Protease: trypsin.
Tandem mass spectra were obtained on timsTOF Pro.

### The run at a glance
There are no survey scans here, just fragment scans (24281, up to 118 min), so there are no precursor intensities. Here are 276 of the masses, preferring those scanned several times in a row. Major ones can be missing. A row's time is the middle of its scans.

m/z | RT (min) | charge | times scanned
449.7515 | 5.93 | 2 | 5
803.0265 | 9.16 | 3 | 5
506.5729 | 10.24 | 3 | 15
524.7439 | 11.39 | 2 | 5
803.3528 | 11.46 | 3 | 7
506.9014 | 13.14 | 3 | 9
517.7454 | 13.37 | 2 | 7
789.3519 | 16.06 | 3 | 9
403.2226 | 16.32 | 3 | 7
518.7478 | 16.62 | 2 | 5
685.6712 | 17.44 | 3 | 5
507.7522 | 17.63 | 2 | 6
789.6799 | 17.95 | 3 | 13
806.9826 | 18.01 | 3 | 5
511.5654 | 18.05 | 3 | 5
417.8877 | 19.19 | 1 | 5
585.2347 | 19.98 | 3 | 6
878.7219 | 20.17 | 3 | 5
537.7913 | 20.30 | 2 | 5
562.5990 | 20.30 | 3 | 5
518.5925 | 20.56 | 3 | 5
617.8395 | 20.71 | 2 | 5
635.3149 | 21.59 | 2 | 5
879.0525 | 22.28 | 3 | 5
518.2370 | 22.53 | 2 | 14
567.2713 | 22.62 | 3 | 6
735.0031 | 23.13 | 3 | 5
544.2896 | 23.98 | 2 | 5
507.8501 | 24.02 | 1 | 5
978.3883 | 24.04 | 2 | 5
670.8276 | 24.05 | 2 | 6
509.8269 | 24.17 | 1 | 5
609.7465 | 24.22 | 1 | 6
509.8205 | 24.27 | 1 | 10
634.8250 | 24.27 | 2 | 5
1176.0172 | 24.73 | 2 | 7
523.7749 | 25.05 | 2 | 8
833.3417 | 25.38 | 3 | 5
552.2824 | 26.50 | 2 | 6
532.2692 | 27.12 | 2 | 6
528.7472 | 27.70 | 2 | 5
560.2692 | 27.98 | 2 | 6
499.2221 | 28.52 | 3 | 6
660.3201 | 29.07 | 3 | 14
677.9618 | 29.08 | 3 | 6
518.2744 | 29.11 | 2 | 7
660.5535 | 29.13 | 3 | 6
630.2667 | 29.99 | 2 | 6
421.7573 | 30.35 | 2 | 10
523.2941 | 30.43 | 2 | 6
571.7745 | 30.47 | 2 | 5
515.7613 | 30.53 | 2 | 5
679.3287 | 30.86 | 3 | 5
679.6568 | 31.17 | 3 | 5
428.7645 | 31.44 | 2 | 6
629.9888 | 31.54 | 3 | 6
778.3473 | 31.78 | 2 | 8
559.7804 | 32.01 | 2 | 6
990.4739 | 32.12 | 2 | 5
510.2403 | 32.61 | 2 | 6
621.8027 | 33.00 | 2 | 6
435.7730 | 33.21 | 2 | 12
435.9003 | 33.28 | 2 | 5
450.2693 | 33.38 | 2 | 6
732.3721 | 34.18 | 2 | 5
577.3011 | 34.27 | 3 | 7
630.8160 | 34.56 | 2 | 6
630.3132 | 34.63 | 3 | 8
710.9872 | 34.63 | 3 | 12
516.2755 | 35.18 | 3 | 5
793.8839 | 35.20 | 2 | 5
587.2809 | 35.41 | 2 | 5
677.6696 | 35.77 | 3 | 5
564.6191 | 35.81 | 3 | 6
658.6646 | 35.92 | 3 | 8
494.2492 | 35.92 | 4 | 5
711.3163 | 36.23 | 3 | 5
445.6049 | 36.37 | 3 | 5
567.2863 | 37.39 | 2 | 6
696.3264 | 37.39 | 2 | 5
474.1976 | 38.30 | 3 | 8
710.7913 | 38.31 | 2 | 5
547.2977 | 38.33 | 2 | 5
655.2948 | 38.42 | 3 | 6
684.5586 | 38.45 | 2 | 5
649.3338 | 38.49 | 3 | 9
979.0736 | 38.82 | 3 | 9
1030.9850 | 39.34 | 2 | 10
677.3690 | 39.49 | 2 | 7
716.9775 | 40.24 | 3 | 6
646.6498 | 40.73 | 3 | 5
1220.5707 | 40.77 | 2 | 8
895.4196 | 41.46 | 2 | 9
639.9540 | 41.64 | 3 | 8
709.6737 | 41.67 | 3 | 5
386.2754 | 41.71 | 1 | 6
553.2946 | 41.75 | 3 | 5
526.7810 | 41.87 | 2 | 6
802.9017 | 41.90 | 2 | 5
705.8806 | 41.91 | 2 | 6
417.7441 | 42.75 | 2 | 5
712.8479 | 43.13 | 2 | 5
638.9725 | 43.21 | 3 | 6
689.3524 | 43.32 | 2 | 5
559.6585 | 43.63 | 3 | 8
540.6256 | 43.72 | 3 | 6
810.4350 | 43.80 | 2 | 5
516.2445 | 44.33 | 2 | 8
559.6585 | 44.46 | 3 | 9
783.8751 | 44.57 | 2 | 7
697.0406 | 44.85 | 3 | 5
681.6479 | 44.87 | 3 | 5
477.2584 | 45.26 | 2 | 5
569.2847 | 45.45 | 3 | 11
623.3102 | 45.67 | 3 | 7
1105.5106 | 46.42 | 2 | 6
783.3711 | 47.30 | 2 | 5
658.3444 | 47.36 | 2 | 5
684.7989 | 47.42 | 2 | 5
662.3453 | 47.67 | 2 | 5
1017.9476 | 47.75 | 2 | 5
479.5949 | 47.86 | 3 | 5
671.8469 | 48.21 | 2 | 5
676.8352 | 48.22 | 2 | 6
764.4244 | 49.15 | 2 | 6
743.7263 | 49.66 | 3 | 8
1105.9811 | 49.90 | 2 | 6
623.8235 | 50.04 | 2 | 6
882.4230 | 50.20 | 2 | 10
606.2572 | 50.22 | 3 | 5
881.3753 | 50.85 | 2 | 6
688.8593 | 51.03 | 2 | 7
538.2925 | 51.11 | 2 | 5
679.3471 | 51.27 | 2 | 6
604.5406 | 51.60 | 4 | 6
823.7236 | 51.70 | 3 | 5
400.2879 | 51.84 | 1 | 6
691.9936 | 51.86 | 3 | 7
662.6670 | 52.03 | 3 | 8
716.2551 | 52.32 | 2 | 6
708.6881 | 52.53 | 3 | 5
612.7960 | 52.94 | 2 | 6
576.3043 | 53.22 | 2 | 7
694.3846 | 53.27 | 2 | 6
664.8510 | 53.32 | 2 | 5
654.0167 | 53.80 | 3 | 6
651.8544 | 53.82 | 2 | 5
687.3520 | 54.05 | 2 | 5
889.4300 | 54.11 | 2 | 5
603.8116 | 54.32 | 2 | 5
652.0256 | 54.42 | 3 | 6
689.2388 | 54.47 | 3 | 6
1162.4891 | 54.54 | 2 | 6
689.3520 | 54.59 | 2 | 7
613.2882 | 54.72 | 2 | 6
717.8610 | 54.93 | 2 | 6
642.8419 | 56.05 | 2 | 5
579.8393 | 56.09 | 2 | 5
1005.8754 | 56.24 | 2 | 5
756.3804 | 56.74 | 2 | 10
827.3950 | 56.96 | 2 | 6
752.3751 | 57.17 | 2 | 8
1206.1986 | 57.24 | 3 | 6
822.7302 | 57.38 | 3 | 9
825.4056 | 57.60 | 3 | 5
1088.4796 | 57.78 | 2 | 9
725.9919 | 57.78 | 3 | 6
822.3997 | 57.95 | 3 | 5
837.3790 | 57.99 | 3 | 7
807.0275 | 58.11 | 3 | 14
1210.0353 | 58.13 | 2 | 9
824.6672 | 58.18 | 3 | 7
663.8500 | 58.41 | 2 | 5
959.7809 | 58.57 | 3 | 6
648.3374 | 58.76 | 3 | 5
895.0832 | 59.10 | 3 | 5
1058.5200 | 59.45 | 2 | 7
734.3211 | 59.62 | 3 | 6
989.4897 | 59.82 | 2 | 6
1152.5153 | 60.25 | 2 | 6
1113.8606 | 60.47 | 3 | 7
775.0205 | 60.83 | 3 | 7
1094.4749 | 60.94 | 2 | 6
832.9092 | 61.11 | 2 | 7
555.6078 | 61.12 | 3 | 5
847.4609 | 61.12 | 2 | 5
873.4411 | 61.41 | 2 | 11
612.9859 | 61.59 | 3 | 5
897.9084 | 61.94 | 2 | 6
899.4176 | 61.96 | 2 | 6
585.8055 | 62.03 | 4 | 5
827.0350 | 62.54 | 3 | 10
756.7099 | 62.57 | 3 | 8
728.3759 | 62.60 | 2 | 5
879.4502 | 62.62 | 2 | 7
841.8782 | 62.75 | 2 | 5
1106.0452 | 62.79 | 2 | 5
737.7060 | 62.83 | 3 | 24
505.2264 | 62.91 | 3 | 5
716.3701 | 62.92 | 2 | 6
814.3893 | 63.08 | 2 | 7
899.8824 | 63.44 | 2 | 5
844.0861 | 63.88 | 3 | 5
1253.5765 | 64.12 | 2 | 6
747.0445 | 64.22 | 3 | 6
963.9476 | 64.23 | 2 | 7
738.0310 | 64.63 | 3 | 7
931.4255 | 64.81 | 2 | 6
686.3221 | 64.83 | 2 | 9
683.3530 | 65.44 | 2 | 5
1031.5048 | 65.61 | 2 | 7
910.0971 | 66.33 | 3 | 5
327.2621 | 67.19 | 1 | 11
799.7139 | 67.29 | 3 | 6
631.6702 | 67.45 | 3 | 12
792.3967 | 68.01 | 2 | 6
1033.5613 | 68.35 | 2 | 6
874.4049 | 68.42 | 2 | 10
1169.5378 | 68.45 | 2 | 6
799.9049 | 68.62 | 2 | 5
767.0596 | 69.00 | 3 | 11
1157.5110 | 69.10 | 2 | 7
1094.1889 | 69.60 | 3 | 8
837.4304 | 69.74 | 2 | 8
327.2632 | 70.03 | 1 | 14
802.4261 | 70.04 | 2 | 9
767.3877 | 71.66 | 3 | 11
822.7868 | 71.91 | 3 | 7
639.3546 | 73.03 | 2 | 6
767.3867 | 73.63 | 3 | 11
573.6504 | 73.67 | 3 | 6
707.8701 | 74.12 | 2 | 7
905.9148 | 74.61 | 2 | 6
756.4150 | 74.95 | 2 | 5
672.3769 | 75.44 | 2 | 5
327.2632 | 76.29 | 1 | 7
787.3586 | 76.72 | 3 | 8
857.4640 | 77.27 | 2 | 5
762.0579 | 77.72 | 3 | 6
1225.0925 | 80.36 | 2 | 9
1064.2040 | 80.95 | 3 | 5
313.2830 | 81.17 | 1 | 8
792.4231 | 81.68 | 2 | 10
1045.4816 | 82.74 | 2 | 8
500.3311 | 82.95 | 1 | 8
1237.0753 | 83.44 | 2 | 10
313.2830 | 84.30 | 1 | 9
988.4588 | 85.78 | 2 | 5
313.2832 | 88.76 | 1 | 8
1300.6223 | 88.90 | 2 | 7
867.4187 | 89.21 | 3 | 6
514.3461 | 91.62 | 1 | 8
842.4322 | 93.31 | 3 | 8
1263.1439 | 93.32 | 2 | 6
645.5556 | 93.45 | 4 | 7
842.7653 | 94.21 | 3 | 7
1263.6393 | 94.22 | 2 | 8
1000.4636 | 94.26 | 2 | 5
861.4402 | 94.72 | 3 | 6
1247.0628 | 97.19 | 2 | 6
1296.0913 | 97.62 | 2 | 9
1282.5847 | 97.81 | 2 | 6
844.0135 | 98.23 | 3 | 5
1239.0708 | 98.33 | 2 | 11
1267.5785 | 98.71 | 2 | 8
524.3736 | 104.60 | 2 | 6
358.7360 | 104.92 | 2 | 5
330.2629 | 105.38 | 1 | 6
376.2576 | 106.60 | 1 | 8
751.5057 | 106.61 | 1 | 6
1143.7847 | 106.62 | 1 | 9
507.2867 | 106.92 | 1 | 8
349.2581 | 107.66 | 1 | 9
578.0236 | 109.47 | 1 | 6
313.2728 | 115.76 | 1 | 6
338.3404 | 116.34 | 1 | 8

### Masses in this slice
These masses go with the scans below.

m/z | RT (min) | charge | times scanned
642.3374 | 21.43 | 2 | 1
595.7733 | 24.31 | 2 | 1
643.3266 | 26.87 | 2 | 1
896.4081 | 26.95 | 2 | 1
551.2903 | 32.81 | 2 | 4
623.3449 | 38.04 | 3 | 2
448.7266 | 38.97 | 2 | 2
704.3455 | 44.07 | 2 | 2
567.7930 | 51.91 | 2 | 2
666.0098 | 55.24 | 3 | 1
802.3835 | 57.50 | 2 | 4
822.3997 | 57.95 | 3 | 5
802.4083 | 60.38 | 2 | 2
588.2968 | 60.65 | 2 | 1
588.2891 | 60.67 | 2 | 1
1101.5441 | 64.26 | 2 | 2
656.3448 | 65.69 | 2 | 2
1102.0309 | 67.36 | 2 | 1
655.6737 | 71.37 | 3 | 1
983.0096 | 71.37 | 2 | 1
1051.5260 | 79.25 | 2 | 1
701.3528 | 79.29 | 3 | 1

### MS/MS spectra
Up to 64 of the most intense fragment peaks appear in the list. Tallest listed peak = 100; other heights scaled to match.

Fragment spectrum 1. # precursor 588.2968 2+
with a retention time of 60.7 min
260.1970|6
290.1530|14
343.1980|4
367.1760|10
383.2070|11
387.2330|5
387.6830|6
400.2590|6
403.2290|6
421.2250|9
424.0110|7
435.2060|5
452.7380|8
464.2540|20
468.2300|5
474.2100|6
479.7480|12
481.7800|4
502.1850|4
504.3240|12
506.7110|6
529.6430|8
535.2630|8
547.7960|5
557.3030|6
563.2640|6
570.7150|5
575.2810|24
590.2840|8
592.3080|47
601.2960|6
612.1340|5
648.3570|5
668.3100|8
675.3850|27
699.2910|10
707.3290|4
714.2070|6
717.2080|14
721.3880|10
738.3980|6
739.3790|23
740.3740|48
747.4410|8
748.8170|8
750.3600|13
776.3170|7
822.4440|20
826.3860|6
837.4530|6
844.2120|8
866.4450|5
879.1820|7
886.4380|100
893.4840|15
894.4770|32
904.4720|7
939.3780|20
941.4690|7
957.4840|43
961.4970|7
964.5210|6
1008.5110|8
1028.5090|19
Peptide call: FAAFFQGM(+15.99)LK
Probability: 99%
Peaks accounted for:
886.4380,y7
592.3080,y5
957.4840,y8
675.3850,y6-CH4SO
575.2810,y5-NH3
739.3790,y6
822.4440,y7-CH4SO
464.2540,y4
1028.5090,y9
893.4840,y8-CH4SO
290.1530,b3
964.5210,y9-CH4SO
260.1970,y2

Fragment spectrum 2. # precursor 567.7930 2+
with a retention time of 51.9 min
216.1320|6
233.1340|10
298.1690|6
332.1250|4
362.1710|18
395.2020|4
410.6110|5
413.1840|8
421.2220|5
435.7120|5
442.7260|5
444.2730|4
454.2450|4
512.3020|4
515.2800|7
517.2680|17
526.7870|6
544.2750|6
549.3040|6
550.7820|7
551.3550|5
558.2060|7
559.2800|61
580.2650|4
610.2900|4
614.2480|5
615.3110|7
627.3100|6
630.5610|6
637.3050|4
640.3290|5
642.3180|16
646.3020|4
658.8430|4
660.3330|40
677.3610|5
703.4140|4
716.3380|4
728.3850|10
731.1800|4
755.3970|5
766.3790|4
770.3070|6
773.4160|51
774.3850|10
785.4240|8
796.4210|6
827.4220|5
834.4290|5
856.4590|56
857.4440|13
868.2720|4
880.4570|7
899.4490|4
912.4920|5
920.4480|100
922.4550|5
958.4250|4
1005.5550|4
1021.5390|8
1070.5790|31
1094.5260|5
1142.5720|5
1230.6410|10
Peptide call: TLM(+15.99)ITPWEK
Probability: 99%
Peaks accounted for:
920.4480,y7
559.2800,y4
773.4160,y6
660.3330,y5
362.1710,b3
517.2680,y8++
642.3180,y5-H2O
755.3970,y6-H2O
512.3020,b5-CH4SO

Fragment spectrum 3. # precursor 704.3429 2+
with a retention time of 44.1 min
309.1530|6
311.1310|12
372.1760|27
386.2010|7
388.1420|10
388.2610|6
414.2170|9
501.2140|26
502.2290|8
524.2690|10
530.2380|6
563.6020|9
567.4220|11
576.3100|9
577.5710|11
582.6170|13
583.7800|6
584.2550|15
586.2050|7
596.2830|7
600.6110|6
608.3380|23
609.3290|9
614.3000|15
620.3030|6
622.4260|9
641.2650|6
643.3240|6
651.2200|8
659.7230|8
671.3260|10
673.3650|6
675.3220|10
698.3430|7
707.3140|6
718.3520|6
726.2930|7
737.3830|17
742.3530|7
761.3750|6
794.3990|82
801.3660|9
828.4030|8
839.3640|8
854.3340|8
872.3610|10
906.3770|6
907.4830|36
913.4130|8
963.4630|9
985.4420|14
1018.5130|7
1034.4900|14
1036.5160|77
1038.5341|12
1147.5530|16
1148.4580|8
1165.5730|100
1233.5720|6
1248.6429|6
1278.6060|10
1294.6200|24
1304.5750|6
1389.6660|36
Peptide call: IEEELGENAIYK
Probability: 99%
Peaks accounted for:
1165.5730,y10
794.3990,y7
1036.5160,y9
907.4830,y8
372.1760,b3
501.2140,b4
1294.6200,y11
608.3380,y5
737.3830,y6
1147.5530,y10-H2O
614.3000,b5
985.4420,b9
671.3260,b6
1018.5130,y9-H2O
596.2830,b5-H2O
643.3240,a6

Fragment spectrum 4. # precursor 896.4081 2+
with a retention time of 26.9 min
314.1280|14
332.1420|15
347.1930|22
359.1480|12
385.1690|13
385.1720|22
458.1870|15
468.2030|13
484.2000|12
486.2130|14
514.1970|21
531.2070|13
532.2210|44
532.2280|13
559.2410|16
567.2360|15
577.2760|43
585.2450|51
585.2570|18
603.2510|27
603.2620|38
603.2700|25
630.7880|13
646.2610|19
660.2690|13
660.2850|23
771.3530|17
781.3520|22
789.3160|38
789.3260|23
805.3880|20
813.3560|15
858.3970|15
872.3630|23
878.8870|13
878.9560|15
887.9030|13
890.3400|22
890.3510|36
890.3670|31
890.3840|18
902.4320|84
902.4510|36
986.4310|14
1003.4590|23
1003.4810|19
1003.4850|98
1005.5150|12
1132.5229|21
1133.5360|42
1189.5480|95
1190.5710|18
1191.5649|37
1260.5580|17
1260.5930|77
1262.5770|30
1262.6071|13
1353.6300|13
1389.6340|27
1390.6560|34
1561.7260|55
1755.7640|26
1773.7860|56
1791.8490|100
Peptide call: ETTAEAGETPEVETAEK
Probability: 99%
Peaks accounted for:
1003.4850,y9
1189.5480,y11
1260.5930,y12
1561.7260,y15
577.2760,y5
603.2620,b6
902.4510,y8
890.3670,b9
1389.6340,y13
789.3260,b8
660.2850,b7
872.3630,b9-H2O
781.3520,y15++
347.1930,y3
385.1720,b4-H2O
1132.5229,y10
805.3880,y7
585.2570,b6-H2O
332.1420,b3
532.2280,b5
887.9030,prec-NH3++

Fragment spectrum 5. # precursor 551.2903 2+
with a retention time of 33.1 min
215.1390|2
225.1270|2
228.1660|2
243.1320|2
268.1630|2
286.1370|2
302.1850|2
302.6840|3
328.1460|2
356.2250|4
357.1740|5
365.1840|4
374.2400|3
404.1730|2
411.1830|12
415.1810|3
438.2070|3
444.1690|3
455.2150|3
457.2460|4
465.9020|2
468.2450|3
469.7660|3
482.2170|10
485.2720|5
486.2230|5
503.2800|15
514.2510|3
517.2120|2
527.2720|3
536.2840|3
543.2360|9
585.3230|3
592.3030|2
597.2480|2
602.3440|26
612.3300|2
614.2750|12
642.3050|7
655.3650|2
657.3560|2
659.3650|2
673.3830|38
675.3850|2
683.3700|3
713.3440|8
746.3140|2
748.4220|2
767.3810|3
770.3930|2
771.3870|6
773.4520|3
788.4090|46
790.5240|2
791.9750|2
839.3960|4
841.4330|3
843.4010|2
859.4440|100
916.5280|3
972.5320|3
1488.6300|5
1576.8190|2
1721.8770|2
Peptide call: EIADAVEQVK
Probability: 99%
Peaks accounted for:
859.4440,y8
788.4090,y7
673.3830,y6
602.3440,y5
503.2800,y4
411.1830,b4-H2O
482.2170,b5-H2O
771.3870,y7-NH3
357.1740,int VEQ
485.2720,y4-H2O
356.2250,y3-H2O
374.2400,y3
415.1810,int DAVE
585.3230,y5-NH3
841.4330,y8-H2O
972.5320,y9
215.1390,a2
286.1370,int DAV
243.1320,b2
770.3930,y7-H2O
655.3650,y6-H2O

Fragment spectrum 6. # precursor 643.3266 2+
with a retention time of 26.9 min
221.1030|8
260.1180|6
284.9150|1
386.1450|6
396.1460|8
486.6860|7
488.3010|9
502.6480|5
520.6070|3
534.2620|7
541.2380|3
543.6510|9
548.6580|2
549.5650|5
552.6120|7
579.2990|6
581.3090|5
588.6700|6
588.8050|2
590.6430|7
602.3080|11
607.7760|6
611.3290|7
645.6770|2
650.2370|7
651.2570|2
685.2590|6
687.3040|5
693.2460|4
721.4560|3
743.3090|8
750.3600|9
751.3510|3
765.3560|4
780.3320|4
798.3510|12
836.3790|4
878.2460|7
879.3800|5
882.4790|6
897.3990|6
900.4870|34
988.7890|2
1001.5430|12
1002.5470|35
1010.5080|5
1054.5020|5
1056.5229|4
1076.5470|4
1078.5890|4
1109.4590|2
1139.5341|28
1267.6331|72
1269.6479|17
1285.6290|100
Peptide call: M(+15.99)HTPSDIVLEK
Probability: 99%
Peaks accounted for:
1285.6290,prec
900.4870,y8
1139.5341,b10
798.3510,b7
1001.5430,y9
488.3010,y4
221.1030,b2-CH4SO
897.3990,b8
386.1450,b3
685.2590,b6
882.4790,y8-H2O
879.3800,b8-H2O
1010.5080,b9
780.3320,b7-H2O

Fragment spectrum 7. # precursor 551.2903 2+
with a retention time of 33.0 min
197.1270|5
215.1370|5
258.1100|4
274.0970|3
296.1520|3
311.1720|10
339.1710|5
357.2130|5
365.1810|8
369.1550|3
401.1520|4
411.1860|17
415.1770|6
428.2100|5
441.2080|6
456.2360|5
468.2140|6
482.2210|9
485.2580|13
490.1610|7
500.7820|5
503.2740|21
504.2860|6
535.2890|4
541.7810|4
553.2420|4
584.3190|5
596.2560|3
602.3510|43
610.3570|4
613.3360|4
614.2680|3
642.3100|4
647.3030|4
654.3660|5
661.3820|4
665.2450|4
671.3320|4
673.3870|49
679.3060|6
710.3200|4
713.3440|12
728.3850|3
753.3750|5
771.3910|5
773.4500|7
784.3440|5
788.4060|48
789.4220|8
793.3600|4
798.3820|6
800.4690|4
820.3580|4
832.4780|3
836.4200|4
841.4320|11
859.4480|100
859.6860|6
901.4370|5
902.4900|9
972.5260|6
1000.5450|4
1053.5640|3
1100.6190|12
Same precursor as scan 5 and at about the same time. Shared peaks include that scan's y4, y5, y6, y7, y8 and y9.
Peptide call: EIADAVEQVK
Probability: 99%
Peaks accounted for:
859.4480,y8
673.3870,y6
788.4060,y7
602.3510,y5
503.2740,y4
411.1860,b4-H2O
841.4320,y8-H2O
482.2210,b5-H2O
415.1770,int DAVE
972.5260,y9
215.1370,a2
428.2100,int AVEQ
357.2130,y3-NH3
771.3910,y7-NH3
710.3200,b7-H2O

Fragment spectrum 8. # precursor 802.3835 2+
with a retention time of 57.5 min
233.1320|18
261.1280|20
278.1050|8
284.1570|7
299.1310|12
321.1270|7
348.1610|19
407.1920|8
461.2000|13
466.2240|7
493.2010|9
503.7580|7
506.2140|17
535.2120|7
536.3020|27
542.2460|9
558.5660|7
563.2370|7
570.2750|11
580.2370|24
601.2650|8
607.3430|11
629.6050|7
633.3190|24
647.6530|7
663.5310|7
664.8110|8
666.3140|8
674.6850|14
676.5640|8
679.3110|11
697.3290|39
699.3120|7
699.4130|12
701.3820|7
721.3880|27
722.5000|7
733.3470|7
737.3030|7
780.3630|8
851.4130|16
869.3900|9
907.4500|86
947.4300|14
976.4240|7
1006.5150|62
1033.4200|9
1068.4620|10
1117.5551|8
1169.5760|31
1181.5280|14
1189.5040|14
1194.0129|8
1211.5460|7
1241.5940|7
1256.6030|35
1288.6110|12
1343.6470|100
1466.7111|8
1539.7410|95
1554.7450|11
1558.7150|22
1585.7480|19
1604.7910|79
Peptide call: M(+15.99)ISSYVGENALFEK
Probability: 99%
Peaks accounted for:
1343.6470,y12
907.4500,y8
1006.5150,y9
697.3290,b6
1256.6030,y11
1169.5760,y10
721.3880,y6
536.3020,y4
633.3190,b6-CH4SO
580.2370,b5-H2O
261.1280,b2
348.1610,b3
233.1320,a2
1181.5280,b11
679.3110,b6-H2O
607.3430,y5
1068.4620,b10
1117.5551,b11-CH4SO
407.1920,int SYVG
503.7580,y9++
284.1570,b3-CH4SO

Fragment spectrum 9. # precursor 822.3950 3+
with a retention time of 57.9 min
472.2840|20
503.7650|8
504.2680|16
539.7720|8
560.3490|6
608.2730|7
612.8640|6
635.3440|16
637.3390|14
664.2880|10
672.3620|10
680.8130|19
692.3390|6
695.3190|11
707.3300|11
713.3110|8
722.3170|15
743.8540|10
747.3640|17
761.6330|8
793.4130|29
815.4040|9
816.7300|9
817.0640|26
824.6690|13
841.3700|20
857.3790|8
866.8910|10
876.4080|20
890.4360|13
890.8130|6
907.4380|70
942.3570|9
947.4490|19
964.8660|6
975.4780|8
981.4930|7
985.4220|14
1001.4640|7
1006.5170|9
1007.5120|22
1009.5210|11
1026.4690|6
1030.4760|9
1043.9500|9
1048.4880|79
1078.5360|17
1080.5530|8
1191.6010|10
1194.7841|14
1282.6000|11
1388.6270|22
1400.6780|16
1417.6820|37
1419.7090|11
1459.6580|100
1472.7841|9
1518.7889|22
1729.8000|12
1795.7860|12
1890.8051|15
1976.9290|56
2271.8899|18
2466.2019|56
Peptide call: KDGEAFVEATPENAVNGTYPLSR
Probability: 99%
Peaks accounted for:
1459.6580,b14
1048.4880,b10
907.4380,y8
1417.6820,y13
793.4130,y7
1388.6270,b13
472.2840,y4
876.4080,b8
947.4490,b9
747.3640,b7
1400.6780,y13-NH3
635.3440,y5
890.4360,y8-NH3
1729.8000,b17
1191.6010,y11
1006.5170,y9
1030.4760,b10-H2O
816.7300,prec-NH3+++
503.7650,y9++

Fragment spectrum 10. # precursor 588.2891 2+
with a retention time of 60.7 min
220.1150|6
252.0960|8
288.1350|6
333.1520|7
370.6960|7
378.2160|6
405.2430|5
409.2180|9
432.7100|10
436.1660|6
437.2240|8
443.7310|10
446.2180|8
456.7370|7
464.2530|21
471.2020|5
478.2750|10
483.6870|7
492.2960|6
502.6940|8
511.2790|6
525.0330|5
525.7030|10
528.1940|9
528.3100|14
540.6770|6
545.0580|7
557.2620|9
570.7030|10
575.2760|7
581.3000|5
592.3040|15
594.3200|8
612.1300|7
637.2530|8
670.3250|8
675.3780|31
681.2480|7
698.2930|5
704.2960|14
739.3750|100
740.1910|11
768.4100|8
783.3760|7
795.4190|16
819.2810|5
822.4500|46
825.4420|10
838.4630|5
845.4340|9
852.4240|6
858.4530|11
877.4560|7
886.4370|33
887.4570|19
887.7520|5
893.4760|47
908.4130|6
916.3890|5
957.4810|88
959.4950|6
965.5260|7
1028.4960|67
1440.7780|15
Same precursor as scan 1 and at about the same time. Shared peaks include that scan's y4, y5, y6, y7 and y8.
Peptide call: FAAFFQGM(+15.99)LK
Probability: 90%
Peaks accounted for:
739.3750,y6
957.4810,y8
893.4760,y8-CH4SO
822.4500,y7-CH4SO
886.4370,y7
675.3780,y6-CH4SO
464.2530,y4
592.3040,y5
528.3100,y5-CH4SO
443.7310,y7++
409.2180,a4
437.2240,b4
333.1520,int FQG
575.2760,y5-NH3
916.3890,b8

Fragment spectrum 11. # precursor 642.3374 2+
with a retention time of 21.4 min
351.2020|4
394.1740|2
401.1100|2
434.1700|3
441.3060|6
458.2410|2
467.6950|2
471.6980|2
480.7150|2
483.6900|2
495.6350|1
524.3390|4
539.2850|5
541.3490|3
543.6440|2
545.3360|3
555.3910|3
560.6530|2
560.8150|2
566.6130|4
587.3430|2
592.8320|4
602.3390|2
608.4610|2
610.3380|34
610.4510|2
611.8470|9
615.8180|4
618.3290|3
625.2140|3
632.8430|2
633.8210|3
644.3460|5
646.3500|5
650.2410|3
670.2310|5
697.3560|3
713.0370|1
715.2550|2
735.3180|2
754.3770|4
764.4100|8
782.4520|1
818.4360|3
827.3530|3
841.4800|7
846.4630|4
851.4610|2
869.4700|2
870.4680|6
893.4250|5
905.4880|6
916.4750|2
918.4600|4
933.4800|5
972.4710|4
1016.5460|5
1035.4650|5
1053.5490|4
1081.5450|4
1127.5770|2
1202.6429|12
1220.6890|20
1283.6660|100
Peptide call: RAVIM(+15.99)GTTSFGK
Probability: 90%
Peaks accounted for:
905.4880,a9
539.2850,y5
644.3460,b6
933.4800,b9
846.4630,b8
351.2020,y3
827.3530,y8-NH3
697.3560,y7
633.8210,prec-NH3++
1127.5770,y11
587.3430,b5
458.2410,b9-H2O++
782.4520,b8-CH4SO

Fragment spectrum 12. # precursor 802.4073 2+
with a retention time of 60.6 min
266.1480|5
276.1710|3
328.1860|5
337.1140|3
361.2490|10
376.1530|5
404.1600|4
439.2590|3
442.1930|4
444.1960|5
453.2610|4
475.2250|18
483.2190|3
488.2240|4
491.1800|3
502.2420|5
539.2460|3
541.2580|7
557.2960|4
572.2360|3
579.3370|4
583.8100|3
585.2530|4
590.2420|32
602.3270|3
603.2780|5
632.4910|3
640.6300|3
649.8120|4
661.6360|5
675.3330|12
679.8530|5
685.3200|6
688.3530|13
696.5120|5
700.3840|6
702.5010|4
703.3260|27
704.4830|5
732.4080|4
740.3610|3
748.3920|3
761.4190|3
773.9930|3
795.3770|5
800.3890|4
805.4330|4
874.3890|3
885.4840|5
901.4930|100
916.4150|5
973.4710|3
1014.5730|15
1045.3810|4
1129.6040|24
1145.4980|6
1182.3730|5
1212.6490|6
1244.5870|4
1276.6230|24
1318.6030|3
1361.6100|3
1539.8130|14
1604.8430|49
Peptide call: DIVM(+15.99)DIPSQEVITK
Probability: 99%
Peaks accounted for:
901.4930,y8
590.2420,b5
703.3260,b6
1276.6230,y11
1129.6040,y10
475.2250,b4
1014.5730,y9
688.3530,y12++
675.3330,a6
361.2490,y3
541.2580,int PSQEV
685.3200,b6-H2O
700.3840,y6-NH3
328.1860,b3
679.8530,y12-NH3++
376.1530,int M(+15.99)DI
442.1930,int PSQE
800.3890,b7
572.2360,b5-H2O

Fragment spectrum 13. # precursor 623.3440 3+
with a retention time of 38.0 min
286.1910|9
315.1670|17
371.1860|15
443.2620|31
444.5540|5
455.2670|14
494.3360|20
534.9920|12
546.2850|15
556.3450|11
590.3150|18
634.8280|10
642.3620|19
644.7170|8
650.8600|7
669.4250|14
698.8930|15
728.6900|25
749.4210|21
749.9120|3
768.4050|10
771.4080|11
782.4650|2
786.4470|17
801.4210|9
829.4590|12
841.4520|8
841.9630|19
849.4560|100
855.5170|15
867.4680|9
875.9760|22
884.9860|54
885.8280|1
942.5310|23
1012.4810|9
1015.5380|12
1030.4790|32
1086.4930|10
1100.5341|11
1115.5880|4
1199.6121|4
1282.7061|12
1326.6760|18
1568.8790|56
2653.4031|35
Peptide call: VAEATLRSNQEILPQAK
Probability: 99%
Peaks accounted for:
849.4560,y15++
1568.8790,y14
884.9860,y16++
443.2620,y4
875.9760,y16-H2O++
749.4210,y13++
642.3620,y11++
371.1860,b4
698.8930,y12++
669.4250,y6
556.3450,y5
1199.6121,b11

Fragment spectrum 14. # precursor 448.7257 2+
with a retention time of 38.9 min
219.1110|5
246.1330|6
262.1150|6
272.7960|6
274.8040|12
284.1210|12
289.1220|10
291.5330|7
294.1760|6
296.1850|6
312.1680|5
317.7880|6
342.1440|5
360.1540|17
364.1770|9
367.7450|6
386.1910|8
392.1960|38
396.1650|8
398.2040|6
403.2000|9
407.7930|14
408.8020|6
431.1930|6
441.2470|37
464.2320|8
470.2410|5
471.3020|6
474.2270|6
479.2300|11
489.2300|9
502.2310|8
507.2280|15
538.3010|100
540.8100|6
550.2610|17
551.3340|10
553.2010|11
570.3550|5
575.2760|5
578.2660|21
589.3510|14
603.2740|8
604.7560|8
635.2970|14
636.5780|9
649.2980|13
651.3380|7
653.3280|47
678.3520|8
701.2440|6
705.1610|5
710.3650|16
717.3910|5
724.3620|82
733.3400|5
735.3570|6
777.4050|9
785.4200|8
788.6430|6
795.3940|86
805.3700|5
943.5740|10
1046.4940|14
Peptide call: TAADPFFK
Probability: 99%
Peaks accounted for:
538.3010,y4
795.3940,y7
724.3620,y6
653.3280,y5
392.1960,int PFF
441.2470,y3
360.1540,int DPF
284.1210,int ADP
603.2740,b6
294.1760,y2
398.2040,y7++
431.1930,int ADPF
575.2760,a6

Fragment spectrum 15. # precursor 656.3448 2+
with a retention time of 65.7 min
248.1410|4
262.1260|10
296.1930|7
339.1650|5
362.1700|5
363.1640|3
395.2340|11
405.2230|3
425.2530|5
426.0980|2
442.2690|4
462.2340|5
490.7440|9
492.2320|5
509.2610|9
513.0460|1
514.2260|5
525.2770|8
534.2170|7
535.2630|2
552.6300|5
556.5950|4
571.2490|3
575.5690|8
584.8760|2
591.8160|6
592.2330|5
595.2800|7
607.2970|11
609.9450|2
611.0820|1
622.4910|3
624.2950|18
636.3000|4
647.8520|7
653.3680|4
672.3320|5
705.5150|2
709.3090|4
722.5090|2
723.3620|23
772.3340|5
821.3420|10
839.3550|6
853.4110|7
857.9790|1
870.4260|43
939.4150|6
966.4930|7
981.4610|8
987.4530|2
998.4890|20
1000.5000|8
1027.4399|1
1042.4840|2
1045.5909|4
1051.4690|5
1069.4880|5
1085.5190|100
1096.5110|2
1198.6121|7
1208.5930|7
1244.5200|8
Peptide call: LISQFVDNFTK
Probability: 99%
Peaks accounted for:
1085.5190,y9
870.4260,y7
723.3620,y6
998.4890,y8
624.2950,y5
395.2340,y3
490.7440,y8-H2O++
509.2610,y4
981.4610,y8-NH3
296.1930,b3-H2O
853.4110,y7-NH3
1198.6121,y10
362.1700,int FVD
462.2340,int SQFV
442.2690,b4
363.1640,int SQF

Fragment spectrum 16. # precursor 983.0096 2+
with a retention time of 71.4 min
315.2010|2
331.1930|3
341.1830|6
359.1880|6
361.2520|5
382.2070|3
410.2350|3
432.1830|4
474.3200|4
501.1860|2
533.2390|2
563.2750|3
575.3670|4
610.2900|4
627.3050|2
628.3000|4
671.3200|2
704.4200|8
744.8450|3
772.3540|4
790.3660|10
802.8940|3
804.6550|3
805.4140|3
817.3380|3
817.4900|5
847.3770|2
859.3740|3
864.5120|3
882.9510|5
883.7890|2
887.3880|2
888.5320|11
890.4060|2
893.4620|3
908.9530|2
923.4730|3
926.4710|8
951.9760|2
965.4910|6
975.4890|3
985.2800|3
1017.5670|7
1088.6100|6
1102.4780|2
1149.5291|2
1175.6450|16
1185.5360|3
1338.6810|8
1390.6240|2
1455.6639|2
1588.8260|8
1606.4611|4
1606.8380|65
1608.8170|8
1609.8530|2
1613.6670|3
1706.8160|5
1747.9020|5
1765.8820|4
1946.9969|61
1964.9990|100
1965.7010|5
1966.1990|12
Peptide call: LSGTPGNYSAEAIETITLK
Probability: 99%
Peaks accounted for:
1964.9990,prec
1606.8380,y15
1175.6450,y11
888.5320,y8
790.3660,b8
1338.6810,y12
1588.8260,y15-H2O
704.4200,y6
926.4710,y18++
1017.5670,y9
1088.6100,y10
341.1830,b4-H2O
359.1880,b4
1747.9020,y17-NH3
817.4900,y7
882.9510,y17++
772.3540,b8-H2O
610.2900,b7-NH3
575.3670,y5
474.3200,y4
432.1830,int PGNY
859.3740,b9-H2O
331.1930,a4
1390.6240,b14
627.3050,b7

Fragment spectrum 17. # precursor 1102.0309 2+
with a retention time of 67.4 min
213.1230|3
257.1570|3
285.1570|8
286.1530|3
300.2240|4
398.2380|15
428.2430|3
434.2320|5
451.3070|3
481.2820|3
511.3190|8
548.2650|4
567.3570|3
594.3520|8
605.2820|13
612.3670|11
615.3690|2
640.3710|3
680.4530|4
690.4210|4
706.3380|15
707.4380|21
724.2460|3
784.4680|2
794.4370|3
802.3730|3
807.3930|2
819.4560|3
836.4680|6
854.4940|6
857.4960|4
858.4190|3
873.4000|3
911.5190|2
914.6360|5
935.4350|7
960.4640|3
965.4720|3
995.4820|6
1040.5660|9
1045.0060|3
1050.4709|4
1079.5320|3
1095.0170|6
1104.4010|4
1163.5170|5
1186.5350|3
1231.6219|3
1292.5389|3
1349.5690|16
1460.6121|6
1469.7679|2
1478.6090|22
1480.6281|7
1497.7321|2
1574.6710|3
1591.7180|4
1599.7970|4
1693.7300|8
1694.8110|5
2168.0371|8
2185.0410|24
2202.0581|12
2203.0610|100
Peptide call: NVALLTIEGENDDITGN(+0.98)GQTK
Probability: 85%
Also possible: NVALLTIEGENDDITGNGQ(+0.98)TK - 10%
Peaks accounted for (best match):
2203.0610,prec
1478.6090,y14
707.4380,b7-H2O
1349.5690,y13
398.2380,b4
706.3380,y7
605.2820,y6
612.3670,b6
1040.5660,b10
511.3190,b5
285.1570,b3
594.3520,b6-H2O
995.4820,y19++
854.4940,b8
1460.6121,y14-H2O
1163.5170,y11
548.2650,y5
1591.7180,y15
257.1570,a3
1574.6710,y15-NH3
1045.0060,y20++
1292.5389,y12
1497.7321,b14
911.5190,b9

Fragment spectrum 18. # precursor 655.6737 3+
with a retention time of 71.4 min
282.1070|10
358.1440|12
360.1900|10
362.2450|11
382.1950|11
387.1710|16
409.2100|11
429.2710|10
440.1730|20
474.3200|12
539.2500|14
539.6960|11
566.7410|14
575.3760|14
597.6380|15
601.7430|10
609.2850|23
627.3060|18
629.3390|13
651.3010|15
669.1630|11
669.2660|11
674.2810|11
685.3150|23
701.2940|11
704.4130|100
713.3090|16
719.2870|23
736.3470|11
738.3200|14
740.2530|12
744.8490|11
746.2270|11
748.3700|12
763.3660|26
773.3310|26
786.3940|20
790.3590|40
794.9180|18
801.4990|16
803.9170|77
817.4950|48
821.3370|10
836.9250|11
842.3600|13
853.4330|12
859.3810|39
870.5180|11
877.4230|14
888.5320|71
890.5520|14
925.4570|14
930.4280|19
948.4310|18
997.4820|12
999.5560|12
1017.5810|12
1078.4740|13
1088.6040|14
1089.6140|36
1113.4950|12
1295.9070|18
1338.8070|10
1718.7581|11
Same neutral mass as scan 16, at another charge and at about the same time. Recurring here: scan 16's b8, y4, y5, y6, y7, y8, y9 and y10.
Peptide call: LSGTPGNYSAEAIETITLK
Probability: 99%
Peaks accounted for:
704.4130,y6
803.9170,y15++
888.5320,y8
817.4950,y7
790.3590,b8
859.3810,b9-H2O
773.3310,b8-NH3
609.2850,b7-H2O
930.4280,b10-H2O
794.9180,y15-H2O++
948.4310,b10
627.3060,b7
1088.6040,y10
575.3760,y5
999.5560,y9-H2O
1017.5810,y9
474.3200,y4
870.5180,y8-H2O

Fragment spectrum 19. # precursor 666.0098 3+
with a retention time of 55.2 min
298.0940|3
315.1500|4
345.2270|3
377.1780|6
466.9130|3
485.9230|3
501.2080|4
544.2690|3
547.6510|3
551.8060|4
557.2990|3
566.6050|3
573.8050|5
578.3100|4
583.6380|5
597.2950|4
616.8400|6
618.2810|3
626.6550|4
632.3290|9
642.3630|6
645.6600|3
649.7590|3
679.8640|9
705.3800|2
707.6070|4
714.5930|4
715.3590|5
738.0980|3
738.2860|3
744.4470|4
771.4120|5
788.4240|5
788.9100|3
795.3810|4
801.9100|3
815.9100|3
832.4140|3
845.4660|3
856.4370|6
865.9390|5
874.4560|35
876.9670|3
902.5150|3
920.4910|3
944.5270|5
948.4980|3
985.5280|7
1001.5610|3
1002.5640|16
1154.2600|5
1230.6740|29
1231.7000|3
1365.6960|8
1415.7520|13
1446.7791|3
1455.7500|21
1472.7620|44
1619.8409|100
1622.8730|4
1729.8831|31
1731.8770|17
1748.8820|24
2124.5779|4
Peptide call: TFQFGGQEVTIETGRVAR
Probability: 99%
Peaks accounted for:
1619.8409,y15
1472.7620,y14
874.4560,y16++
1729.8831,y16-H2O
1230.6740,y11
1455.7500,y14-NH3
1002.5640,y9
1415.7520,y13
679.8640,y12++
632.3290,y17+++
985.5280,y9-NH3
377.1780,b3
642.3630,y6-NH3
788.4240,y7
771.4120,y7-NH3
865.9390,y16-NH3++
345.2270,y3
801.9100,y15-NH3++

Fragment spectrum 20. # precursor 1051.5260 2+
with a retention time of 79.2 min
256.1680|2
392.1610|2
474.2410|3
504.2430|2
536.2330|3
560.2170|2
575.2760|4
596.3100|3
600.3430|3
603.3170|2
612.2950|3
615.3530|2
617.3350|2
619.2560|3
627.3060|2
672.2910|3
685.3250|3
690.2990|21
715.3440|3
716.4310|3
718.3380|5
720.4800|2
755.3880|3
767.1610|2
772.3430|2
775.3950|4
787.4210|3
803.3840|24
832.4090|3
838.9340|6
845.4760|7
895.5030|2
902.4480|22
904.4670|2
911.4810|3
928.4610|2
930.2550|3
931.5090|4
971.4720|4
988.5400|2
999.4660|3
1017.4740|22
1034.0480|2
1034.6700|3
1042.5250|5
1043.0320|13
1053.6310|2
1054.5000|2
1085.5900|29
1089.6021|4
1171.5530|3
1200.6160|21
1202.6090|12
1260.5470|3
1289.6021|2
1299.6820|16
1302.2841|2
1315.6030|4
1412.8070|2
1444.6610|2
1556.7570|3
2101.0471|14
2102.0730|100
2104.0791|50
Peptide call: LADAGFDLVDPGSGAGLSGAIAK
Probability: 90%
Peaks accounted for:
1085.5900,y13
803.3840,b8
1017.4740,b10
902.4480,b9
1200.6160,y14
690.2990,b7
1299.6820,y15
1043.0320,prec-NH3++
1042.5250,prec-H2O++
1315.6030,b14
775.3950,a8
931.5090,y11
575.2760,b6
672.2910,b7-H2O
1556.7570,b17
716.4310,y8
999.4660,b10-H2O
755.3880,y17-H2O++
1171.5530,b12
988.5400,y12

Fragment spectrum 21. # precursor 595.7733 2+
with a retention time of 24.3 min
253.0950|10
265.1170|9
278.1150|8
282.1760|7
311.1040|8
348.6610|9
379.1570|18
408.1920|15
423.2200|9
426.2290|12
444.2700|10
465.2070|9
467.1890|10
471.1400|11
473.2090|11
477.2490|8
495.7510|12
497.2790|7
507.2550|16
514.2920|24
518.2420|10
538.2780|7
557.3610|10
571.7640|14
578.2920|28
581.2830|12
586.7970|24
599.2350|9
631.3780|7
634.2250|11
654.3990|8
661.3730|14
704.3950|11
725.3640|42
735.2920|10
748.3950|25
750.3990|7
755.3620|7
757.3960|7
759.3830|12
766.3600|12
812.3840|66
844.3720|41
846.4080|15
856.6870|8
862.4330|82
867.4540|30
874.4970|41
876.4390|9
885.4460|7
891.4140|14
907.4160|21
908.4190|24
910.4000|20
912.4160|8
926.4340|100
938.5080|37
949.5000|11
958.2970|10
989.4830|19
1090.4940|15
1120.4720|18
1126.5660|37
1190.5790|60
Peptide call: TYNSFAVNM(+15.99)K
Probability: 99%
Peaks accounted for:
926.4340,y8
862.4330,y8-CH4SO
812.3840,y7
725.3640,y6
578.2920,y5
748.3950,y7-CH4SO
908.4190,y8-H2O
514.2920,y5-CH4SO
379.1570,b3
507.2550,y4
408.1920,y3
265.1170,b2

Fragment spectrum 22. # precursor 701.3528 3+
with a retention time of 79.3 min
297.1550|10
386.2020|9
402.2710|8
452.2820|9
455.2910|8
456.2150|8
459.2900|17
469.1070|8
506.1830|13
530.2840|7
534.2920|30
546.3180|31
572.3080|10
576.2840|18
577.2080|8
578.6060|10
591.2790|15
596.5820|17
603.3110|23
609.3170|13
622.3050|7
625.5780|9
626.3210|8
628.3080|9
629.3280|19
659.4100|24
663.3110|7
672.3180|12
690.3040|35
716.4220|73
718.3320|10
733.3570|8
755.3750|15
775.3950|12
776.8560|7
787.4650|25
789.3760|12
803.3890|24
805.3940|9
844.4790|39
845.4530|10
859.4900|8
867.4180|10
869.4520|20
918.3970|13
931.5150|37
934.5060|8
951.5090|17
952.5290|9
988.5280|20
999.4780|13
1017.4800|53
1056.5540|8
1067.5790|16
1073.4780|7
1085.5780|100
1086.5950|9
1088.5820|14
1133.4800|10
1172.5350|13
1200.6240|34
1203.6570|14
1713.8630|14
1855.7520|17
Same neutral mass as scan 20, in a different charge state and at about the same time. Recurring here: that scan's b7, b8, b10, y8, y11, y12, y13 and y14.
Peptide call: LADAGFDLVDPGSGAGLSGAIAK
Probability: 99%
Peaks accounted for:
1085.5780,y13
716.4220,y8
1017.4800,b10
844.4790,y10
931.5150,y11
690.3040,b7
1200.6240,y14
546.3180,y6
534.2920,y13-H2O++
787.4650,y9
659.4100,y7
803.3890,b8
988.5280,y12
459.2900,y5
1067.5790,y13-H2O
1713.8630,y19-H2O
999.4780,b10-H2O
775.3950,a8
402.2710,y4

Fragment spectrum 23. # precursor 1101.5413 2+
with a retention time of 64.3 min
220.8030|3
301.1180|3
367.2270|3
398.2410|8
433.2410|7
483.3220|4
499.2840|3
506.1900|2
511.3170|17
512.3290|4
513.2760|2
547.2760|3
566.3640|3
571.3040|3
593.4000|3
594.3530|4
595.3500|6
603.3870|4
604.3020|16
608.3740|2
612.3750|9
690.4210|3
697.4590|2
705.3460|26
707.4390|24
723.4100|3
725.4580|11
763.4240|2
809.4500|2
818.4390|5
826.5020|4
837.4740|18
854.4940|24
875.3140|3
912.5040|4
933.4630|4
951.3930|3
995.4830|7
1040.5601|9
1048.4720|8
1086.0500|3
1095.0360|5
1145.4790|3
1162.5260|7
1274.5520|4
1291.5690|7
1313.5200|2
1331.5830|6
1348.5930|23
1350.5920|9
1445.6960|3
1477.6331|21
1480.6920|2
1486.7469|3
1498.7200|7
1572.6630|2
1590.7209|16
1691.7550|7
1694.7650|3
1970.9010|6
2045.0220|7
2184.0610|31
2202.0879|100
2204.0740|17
Compared with scan 17, this peptide measures about 0.98 Da lighter. Recurring here: scan 17's b4, b5, b6, b8 and b10. Moved by the same mass: that scan's y5 to 547.2760, y6 to 604.3020, y7 to 705.3460, y11 to 1162.5260, y12 to 1291.5690.
Peptide call: NVALLTIEGENDDITGNGQTK
Probability: 99%
Peaks accounted for:
2202.0879,prec
705.3460,y7
854.4940,b8
707.4390,b7-H2O
1348.5930,y13
1477.6331,y14
837.4740,b8-NH3
511.3170,b5
604.3020,y6
1590.7209,y15
725.4580,b7
612.3750,b6
1040.5601,b10
398.2410,b4
1048.4720,y10
1691.7550,y16
1162.5260,y11
1291.5690,y12
433.2410,y4
1331.5830,y13-NH3
595.3500,b6-NH3
818.4390,y8
1274.5520,y12-NH3
594.3530,b6-H2O
826.5020,a8
933.4630,y9
547.2760,y5
1480.6920,b14-NH3
697.4590,a7

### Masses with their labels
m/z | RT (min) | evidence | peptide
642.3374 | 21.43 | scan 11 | RAVIM(+15.99)GTTSFGK
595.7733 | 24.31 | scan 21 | TYNSFAVNM(+15.99)K
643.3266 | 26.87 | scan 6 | M(+15.99)HTPSDIVLEK
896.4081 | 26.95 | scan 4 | ETTAEAGETPEVETAEK
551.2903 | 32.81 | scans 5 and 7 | EIADAVEQVK
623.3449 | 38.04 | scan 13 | VAEATLRSNQEILPQAK
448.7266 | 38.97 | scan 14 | TAADPFFK
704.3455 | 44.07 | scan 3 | IEEELGENAIYK
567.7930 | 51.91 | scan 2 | TLM(+15.99)ITPWEK
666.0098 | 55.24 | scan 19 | TFQFGGQEVTIETGRVAR
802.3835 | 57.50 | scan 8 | M(+15.99)ISSYVGENALFEK
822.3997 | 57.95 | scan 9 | KDGEAFVEATPENAVNGTYPLSR
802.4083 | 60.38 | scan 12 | DIVM(+15.99)DIPSQEVITK
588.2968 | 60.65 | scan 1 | FAAFFQGM(+15.99)LK
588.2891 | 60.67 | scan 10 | FAAFFQGM(+15.99)LK
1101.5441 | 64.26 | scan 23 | NVALLTIEGENDDITGNGQTK
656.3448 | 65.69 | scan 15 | LISQFVDNFTK
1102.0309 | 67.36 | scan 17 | NVALLTIEGENDDITGN(+0.98)GQTK (site uncertain)
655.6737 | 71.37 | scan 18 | LSGTPGNYSAEAIETITLK
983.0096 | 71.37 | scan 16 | LSGTPGNYSAEAIETITLK
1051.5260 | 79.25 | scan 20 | LADAGFDLVDPGSGAGLSGAIAK
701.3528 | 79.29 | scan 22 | LADAGFDLVDPGSGAGLSGAIAK